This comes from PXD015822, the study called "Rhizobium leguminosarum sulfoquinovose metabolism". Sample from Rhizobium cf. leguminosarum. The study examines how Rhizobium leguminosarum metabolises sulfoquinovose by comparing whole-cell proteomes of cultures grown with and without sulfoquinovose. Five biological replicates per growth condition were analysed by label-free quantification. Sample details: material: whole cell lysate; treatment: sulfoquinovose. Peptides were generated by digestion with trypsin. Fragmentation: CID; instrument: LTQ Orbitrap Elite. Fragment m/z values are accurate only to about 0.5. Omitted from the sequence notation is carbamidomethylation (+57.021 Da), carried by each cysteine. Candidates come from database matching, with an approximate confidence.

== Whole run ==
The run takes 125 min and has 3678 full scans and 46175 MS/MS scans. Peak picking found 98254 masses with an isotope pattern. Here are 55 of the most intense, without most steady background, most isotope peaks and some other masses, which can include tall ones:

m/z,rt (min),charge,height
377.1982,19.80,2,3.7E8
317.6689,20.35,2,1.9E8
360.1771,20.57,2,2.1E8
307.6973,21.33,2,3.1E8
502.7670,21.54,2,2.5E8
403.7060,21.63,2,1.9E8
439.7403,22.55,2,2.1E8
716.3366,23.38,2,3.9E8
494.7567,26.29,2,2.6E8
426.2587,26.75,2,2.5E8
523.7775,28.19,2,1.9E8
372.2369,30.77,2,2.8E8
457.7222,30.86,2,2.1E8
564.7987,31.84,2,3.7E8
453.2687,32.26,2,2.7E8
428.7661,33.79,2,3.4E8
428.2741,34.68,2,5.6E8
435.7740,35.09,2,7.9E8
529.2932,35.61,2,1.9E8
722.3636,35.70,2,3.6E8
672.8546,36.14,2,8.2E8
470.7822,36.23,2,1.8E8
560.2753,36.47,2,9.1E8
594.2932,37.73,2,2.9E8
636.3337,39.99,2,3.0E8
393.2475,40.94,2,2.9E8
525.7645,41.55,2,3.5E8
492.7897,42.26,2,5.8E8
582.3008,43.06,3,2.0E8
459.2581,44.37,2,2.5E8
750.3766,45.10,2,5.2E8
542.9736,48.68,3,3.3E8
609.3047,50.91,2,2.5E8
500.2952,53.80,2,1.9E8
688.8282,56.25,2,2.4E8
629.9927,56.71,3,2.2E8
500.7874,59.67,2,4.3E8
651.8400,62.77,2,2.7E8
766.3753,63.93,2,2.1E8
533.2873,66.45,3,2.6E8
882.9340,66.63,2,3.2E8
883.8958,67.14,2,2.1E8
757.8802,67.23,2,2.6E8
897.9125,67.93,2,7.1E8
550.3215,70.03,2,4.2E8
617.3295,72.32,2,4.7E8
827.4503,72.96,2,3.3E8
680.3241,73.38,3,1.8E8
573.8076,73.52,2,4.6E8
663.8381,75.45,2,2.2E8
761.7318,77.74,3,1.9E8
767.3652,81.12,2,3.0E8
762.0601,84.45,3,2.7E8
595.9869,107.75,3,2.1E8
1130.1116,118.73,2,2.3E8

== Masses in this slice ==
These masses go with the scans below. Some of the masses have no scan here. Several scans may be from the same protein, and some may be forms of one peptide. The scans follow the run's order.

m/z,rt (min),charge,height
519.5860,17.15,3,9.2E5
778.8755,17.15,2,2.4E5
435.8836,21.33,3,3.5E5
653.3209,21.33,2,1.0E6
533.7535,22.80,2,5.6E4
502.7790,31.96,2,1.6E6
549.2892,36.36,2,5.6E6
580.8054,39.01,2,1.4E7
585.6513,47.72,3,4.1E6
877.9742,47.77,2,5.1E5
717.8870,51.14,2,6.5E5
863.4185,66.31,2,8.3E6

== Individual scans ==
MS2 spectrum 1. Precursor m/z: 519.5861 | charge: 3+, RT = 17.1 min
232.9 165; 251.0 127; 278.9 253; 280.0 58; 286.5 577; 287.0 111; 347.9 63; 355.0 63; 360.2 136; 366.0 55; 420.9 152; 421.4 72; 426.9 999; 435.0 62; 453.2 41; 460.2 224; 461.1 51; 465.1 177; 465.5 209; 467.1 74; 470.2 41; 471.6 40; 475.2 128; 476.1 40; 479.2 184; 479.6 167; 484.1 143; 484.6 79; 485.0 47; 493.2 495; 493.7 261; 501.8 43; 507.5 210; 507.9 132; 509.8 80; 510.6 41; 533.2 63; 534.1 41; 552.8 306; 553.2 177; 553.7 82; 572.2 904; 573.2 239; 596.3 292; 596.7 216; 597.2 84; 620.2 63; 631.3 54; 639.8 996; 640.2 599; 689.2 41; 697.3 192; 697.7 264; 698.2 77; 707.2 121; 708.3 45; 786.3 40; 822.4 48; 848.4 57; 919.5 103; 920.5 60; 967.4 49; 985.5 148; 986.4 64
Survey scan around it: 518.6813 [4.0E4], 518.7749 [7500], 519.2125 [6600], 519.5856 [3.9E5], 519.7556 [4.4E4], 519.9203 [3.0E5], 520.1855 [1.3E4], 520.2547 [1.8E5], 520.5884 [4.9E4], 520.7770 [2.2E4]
Call: YDSSGKPIHPDANR
Reliability: 0.99
Protein: 2',3'-cyclic-nucleotide 2'-phosphodiesterase (cpdB, A0A154I9U2, Rhizobium leguminosarum)
Marked peaks: 426.9 y12+++, 639.8 y12++, 572.2 y5, 286.5 y5++, 493.2 b9++, 552.8 y10++, 596.3 y11++, 697.7 y13++, 278.9 b2, 573.2 y5 iso1, 460.2 y8++, 465.5 y13+++, 985.5 b9, 360.2 y3, 475.2 y4, 251.0 a2, 919.5 y8, 986.4 b9 iso1, 620.2 b6-H2O, 435.0 b4-H2O, 920.5 y8 iso1, 848.4 b8, 366.0 b3, 967.4 b9-H2O, 822.4 y7, 453.2 b4, 476.1 y4 iso1

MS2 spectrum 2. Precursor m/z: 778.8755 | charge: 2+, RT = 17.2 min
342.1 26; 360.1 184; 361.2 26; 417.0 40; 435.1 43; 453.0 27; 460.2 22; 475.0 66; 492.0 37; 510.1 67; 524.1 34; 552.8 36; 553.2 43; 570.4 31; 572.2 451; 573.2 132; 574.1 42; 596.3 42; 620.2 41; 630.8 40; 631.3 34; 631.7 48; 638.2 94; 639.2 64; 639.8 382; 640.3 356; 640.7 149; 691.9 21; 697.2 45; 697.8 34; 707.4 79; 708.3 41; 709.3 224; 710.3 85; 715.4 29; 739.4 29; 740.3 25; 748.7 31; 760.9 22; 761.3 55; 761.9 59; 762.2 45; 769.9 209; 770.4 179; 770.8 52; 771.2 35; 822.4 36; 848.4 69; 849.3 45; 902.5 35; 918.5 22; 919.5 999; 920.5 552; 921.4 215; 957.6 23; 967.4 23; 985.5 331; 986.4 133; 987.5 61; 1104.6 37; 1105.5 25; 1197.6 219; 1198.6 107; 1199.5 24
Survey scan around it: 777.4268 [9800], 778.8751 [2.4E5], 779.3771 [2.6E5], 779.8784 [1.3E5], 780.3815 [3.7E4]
Same neutral mass as scan 1, at another charge and at about the same time. Recurring here: scan 1's y3, y5, y7, y8, y8++, y10++, y11++ and y12++.
Call: YDSSGKPIHPDANR
Reliability: 0.99
Protein: 2',3'-cyclic-nucleotide 2'-phosphodiesterase (cpdB, A0A154I9U2, Rhizobium leguminosarum)
Marked peaks: 919.5 y8, 920.5 y8 iso1, 572.2 y5, 639.8 y12++, 985.5 b9, 709.3 y6, 1197.6 b11, 769.9 prec-H2O++, 360.1 y3, 986.4 b9 iso1, 573.2 y5 iso1, 1198.6 b11 iso1, 638.2 b6, 710.3 y6 iso1, 848.4 b8, 510.1 b5, 849.3 b8 iso1, 435.1 b4-H2O, 596.3 y11++, 620.2 b6-H2O, 1104.6 y10, 552.8 y10++, 822.4 y7, 902.5 y8-NH3, 361.2 y3 iso1, 1105.5 y10 iso1, 967.4 b9-H2O, 460.2 y8++

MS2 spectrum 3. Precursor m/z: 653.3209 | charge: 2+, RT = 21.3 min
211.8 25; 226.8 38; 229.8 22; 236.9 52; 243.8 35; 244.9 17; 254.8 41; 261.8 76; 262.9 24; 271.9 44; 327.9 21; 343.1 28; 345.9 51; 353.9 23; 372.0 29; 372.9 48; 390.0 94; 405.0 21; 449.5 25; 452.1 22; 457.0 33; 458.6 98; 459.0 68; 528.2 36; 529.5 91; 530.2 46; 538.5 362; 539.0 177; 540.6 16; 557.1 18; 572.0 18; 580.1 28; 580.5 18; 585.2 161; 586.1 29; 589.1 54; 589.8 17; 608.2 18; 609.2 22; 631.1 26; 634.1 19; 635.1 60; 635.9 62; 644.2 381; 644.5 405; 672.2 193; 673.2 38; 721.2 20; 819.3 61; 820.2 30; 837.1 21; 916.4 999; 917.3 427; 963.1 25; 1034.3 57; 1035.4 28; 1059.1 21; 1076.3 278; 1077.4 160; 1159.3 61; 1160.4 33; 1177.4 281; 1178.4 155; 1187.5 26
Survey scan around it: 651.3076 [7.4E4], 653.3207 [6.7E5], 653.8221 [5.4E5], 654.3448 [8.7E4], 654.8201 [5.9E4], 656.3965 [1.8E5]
Call: KTCPFSGANAPR
Reliability: 0.99
Protein: Small ribosomal subunit protein bS18 (rpsR, B5ZWC8, Rhizobium leguminosarum)
Marked peaks: 916.4 y9, 917.3 y9 iso1, 644.5 prec-H2O++, 538.5 y10++, 1177.4 y11, 1076.3 y10, 672.2 y7, 585.2 y6, 1077.4 y10 iso1, 1178.4 y11 iso1, 458.6 y9++, 390.0 b3, 529.5 y10-H2O++, 819.3 y8, 1159.3 y11-H2O, 1034.3 b10, 589.1 y11++, 372.9 b3-NH3, 271.9 y2, 673.2 y7 iso1, 528.2 y5, 457.0 y4, 820.2 y8 iso1, 586.1 y6 iso1, 372.0 b3-H2O, 1035.4 b10 iso1, 343.1 y3, 721.2 b6, 634.1 b5

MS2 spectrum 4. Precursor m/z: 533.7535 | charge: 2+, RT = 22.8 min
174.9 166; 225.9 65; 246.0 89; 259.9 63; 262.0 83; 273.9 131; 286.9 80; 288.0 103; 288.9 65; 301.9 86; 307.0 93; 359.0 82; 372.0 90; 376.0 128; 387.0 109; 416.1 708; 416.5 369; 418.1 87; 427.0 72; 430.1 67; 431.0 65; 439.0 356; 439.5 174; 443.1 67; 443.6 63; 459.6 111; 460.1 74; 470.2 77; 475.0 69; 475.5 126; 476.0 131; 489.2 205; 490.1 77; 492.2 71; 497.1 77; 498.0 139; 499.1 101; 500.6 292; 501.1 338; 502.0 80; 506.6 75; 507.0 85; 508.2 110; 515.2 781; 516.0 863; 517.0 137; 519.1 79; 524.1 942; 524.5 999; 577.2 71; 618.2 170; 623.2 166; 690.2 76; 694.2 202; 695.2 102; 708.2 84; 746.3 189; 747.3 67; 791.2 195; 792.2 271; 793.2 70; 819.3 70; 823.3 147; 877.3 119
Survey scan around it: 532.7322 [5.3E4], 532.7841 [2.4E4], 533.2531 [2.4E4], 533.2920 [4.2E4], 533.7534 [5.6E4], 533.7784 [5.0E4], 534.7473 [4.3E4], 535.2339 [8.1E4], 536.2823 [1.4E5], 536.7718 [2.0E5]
Call: unidentified

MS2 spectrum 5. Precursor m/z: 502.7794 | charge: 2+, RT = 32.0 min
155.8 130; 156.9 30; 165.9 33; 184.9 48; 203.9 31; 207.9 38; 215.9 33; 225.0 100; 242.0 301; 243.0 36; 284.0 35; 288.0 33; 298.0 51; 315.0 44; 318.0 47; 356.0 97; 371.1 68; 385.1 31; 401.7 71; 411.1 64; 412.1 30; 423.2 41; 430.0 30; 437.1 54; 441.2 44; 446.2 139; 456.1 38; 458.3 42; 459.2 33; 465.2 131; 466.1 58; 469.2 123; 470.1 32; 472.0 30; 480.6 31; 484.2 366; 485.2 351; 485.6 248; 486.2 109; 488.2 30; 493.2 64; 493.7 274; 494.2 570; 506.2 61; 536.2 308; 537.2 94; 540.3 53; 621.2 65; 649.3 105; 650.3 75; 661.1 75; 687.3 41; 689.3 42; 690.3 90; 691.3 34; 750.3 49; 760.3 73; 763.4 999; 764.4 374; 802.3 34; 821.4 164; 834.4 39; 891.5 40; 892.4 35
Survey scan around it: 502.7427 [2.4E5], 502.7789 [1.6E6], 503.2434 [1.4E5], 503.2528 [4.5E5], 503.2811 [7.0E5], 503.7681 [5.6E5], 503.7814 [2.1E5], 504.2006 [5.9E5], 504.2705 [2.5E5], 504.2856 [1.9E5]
Call: IQNLAFNGK
Reliability: 0.99
Protein: 2',3'-cyclic-nucleotide 2'-phosphodiesterase (cpdB, A0A154I9U2, Rhizobium leguminosarum)
Marked peaks: 763.4 y7, 494.2 prec-H2O++, 764.4 y7 iso1, 536.2 y5, 242.0 b2, 446.2 y8++, 465.2 y4, 469.2 b4, 649.3 y6, 225.0 b2-NH3, 356.0 b3, 537.2 y5 iso1, 540.3 b5, 318.0 y3, 441.2 a4, 687.3 b6, 470.1 b4 iso1

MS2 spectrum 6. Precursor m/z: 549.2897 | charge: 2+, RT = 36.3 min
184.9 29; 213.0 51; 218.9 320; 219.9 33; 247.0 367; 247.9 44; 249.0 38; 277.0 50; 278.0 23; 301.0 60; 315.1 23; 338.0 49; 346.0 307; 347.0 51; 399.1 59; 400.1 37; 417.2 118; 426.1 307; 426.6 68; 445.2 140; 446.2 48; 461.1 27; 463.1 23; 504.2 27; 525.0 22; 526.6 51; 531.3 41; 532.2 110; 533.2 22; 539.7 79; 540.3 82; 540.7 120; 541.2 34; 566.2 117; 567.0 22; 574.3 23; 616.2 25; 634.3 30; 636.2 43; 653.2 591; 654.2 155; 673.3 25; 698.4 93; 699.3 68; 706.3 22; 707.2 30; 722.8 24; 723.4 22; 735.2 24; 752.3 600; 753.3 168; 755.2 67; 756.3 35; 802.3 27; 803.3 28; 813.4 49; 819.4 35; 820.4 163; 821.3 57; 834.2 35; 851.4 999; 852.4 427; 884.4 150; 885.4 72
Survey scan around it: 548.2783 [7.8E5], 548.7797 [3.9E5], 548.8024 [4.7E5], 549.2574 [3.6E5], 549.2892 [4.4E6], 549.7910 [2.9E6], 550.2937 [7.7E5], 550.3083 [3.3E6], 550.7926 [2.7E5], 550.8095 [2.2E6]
Call: FVVVSNNYR
Reliability: 0.99
Protein: 2',3'-cyclic-nucleotide 2'-phosphodiesterase (cpdB, A0A154I9U2, Rhizobium leguminosarum)
Marked peaks: 851.4 y7, 752.3 y6, 653.2 y5, 852.4 y7 iso1, 247.0 b2, 218.9 a2, 346.0 b3, 426.1 y7++, 753.3 y6 iso1, 654.2 y5 iso1, 445.2 b4, 417.2 a4 or y7-H2O++, 566.2 y4, 532.2 b5, 540.3 prec-H2O++, 338.0 y2, 446.2 b4 iso1, 636.2 y5-NH3, 504.2 a5, 735.2 y6-NH3, 567.0 y4 iso1, 533.2 b5 iso1

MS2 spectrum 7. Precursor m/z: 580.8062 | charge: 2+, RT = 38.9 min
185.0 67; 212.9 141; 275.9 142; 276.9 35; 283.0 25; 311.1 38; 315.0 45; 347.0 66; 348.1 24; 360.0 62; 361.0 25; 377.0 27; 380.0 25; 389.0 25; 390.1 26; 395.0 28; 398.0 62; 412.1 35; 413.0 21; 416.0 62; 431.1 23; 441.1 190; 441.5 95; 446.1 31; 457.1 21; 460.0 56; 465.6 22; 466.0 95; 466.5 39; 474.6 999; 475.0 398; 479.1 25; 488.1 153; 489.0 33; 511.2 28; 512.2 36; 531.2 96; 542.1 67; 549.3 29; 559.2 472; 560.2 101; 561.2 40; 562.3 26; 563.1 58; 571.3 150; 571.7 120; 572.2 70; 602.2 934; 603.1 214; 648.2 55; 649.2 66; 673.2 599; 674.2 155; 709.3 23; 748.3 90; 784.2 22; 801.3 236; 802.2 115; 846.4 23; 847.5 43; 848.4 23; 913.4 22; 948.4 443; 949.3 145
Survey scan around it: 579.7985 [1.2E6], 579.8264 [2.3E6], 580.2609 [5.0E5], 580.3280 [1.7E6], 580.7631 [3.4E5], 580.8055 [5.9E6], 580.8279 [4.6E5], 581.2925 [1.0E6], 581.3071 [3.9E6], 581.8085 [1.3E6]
Call: VIFQAPDTNR
Reliability: 0.99
Protein: 2',3'-cyclic-nucleotide 2'-phosphodiesterase (cpdB, A0A154I9U2, Rhizobium leguminosarum)
Marked peaks: 474.6 y8++, 602.2 y5, 673.2 y6, 559.2 b5, 948.4 y8, 801.3 y7, 603.1 y5 iso1, 674.2 y6 iso1, 488.1 b4 or y4-NH3, 949.3 y8 iso1, 571.7 prec-H2O++, 802.2 y7 iso1, 560.2 b5 iso1, 531.2 y9++ or a5, 542.1 b5-NH3, 185.0 a2, 360.0 b3, 390.1 y3, 784.2 y7-NH3

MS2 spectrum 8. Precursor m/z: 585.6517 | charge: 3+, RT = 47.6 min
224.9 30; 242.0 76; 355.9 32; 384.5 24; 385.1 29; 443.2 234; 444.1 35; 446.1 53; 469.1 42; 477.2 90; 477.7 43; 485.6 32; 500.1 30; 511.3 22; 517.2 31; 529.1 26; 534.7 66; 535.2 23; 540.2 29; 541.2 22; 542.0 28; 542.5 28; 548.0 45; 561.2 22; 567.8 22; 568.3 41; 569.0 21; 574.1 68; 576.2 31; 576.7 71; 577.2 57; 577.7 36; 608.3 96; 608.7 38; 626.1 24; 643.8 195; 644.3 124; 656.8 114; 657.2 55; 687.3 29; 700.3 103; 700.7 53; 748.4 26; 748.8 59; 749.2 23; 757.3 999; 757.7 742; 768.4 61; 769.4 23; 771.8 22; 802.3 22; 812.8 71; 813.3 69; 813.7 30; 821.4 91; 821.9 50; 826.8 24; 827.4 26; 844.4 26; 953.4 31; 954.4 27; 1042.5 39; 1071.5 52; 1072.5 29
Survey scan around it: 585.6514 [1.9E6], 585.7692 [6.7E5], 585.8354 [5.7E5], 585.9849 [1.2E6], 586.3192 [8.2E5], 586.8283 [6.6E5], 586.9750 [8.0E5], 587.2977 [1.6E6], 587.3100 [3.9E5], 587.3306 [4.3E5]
Call: IQNLAFDGKPIDPAQK
Reliability: 0.99
Protein: 2',3'-cyclic-nucleotide 2'-phosphodiesterase (cpdB, A0A154I9U2, Rhizobium leguminosarum) (or a close relative)
Marked peaks: 757.3 y14++, 443.2 y4, 643.8 y12++, 656.8 b12++, 700.3 y13++, 608.3 y11++, 821.4 y15++, 477.2 y9++, 242.0 b2, 768.4 y7, 469.1 b4, 444.1 y4 iso1, 953.4 y9, 687.3 b6, 769.4 y7 iso1, 802.3 b7

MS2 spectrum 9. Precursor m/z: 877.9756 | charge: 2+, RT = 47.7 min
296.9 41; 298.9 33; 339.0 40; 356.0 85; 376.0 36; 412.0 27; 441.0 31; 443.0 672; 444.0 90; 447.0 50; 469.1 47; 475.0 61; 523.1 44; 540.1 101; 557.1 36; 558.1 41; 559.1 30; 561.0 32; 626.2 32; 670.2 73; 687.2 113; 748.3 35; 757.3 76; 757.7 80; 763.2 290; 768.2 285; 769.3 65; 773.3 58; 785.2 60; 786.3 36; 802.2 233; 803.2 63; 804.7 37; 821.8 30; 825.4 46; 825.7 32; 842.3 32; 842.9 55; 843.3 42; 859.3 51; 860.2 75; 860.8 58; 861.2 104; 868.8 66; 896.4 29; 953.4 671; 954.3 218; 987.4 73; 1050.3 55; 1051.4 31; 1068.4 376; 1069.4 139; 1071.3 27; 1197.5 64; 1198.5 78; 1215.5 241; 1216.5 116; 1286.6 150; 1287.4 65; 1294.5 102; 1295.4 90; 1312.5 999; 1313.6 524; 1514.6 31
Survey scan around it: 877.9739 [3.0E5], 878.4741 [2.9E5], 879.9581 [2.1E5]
The same neutral mass as scan 8, in a different charge state and at about the same time. Recurring here: scan 8's b4, b6, b7, y4, y7, y9 and y14++.
Call: IQNLAFDGKPIDPAQK
Reliability: 0.99
Protein: 2',3'-cyclic-nucleotide 2'-phosphodiesterase (cpdB, A0A154I9U2, Rhizobium leguminosarum) (or a close relative)
Marked peaks: 1312.5 b12, 443.0 y4, 953.4 y9, 1313.6 b12 iso1, 1068.4 y10, 768.2 y7, 1215.5 y11, 802.2 b7, 954.3 y9 iso1, 1286.6 y12, 1069.4 y10 iso1, 1216.5 y11 iso1, 687.2 b6, 1294.5 b12-H2O, 540.1 b5, 1295.4 b12-H2O iso1, 444.0 y4 iso1, 356.0 b3, 757.7 y14++, 1198.5 y11-NH3, 670.2 b6-NH3, 987.4 b9, 868.8 prec-H2O++, 769.3 y7 iso1, 1287.4 y12 iso1, 803.2 b7 iso1, 785.2 b7-NH3, 1050.3 y10-H2O, 859.3 b8, 469.1 b4, 523.1 b5-NH3, 558.1 y5, 339.0 b3-NH3, 786.3 b7-NH3 iso1, 842.3 b8-NH3, 896.4 y8

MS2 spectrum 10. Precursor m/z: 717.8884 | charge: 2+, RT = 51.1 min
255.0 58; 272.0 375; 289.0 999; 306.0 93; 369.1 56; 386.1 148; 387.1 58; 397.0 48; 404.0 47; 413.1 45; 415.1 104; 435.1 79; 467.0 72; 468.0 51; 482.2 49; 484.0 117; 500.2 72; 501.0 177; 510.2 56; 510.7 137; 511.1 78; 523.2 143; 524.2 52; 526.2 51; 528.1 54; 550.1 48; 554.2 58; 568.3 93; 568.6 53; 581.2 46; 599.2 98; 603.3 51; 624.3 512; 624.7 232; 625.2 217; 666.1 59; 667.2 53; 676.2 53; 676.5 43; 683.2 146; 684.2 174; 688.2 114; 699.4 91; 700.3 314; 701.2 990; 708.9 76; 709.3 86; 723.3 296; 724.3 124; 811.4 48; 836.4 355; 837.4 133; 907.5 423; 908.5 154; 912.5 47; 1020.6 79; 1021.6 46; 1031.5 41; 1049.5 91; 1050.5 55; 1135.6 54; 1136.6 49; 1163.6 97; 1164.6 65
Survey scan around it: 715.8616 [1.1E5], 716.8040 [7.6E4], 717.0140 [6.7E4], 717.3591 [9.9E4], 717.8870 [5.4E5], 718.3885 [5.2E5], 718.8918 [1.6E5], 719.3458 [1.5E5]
Call: GELDIALVTHNPR
Reliability: 0.99
Protein: HTH-type transcriptional regulator TtuA (DLJ82_3834, A0A2Z4YK40, Rhizobium leguminosarum)
Marked peaks: 624.3 y5, 907.5 y8, 272.0 y2 or a3, 836.4 y7, 723.3 y6, 624.7 y11++, 908.5 y8 iso1, 386.1 y3, 523.2 y4, 510.7 y9++, 837.4 y7 iso1, 724.3 y6 iso1, 415.1 b4, 599.2 b6, 1163.6 b11, 568.3 y10++, 1049.5 b10, 1020.6 y9, 708.9 prec-H2O++, 500.2 a5, 1164.6 b11 iso1, 369.1 y3-NH3, 510.2 b5-H2O, 1050.5 b10 iso1, 528.1 b5, 524.2 y4 iso1, 811.4 b8, 397.0 b4-H2O, 912.5 b9, 581.2 b6-H2O, 1031.5 b10-H2O

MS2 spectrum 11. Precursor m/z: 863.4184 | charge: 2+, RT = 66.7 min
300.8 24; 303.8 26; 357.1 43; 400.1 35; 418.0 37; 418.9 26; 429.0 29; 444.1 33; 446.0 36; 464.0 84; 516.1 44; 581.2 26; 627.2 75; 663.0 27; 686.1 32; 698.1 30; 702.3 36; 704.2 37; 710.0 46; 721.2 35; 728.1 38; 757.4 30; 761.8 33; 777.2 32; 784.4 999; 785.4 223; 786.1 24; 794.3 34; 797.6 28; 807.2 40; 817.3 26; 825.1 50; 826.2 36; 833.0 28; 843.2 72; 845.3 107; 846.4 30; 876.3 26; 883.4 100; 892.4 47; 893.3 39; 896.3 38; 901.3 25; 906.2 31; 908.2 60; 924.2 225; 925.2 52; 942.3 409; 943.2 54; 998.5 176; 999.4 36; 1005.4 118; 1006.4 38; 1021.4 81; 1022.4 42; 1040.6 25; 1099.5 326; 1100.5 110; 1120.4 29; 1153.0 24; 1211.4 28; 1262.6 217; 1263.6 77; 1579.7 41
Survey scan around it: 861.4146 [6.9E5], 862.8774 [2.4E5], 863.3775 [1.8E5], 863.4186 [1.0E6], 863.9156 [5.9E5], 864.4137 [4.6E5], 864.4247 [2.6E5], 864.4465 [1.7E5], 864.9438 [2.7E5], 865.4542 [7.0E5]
Call: GGADYYTDVPAGDIAIK
Reliability: 0.99
Protein: 2',3'-cyclic-nucleotide 2'-phosphodiesterase (cpdB, A0A154I9U2, Rhizobium leguminosarum)
Marked peaks: 784.4 y8, 942.3 b9, 1099.5 y11, 924.2 b9-H2O, 785.4 y8 iso1, 1262.6 y12, 998.5 y10, 1100.5 y11 iso1, 883.4 y9, 464.0 b5, 1021.4 b10-H2O, 1263.6 y12 iso1, 627.2 b6, 843.2 b8, 943.2 b9 iso1, 925.2 b9-H2O iso1, 1022.4 b10-H2O iso1, 1579.7 b16, 728.1 b7, 446.0 b5-H2O, 999.4 y10 iso1, 444.1 y4

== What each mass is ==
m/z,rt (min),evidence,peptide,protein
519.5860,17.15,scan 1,YDSSGKPIHPDANR,cpdB
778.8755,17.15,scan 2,YDSSGKPIHPDANR,cpdB
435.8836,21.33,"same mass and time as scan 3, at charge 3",KTCPFSGANAPR,rpsR
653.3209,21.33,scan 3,KTCPFSGANAPR,rpsR
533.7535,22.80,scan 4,unknown,-
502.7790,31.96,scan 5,IQNLAFNGK,cpdB
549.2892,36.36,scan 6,FVVVSNNYR,cpdB
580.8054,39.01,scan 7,VIFQAPDTNR,cpdB
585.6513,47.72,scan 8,IQNLAFDGKPIDPAQK,cpdB (or a close relative)
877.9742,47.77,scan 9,IQNLAFDGKPIDPAQK,cpdB (or a close relative)
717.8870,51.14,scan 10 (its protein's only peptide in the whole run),GELDIALVTHNPR,HTH-type transcriptional regulator TtuA (A0A2Z4YK40) (rests on one peptide)
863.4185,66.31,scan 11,GGADYYTDVPAGDIAIK,cpdB

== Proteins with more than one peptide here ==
- Scans 1, 2, 5, 6, 7, 8, 9 and 11: 6 peptides of 2',3'-cyclic-nucleotide 2'-phosphodiesterase (cpdB, A0A154I9U2, Rhizobium leguminosarum). These scans cover residues 443-459, 532-570 and 585-594 of its 662 residues. 1 of the peptides could also come from a close relative.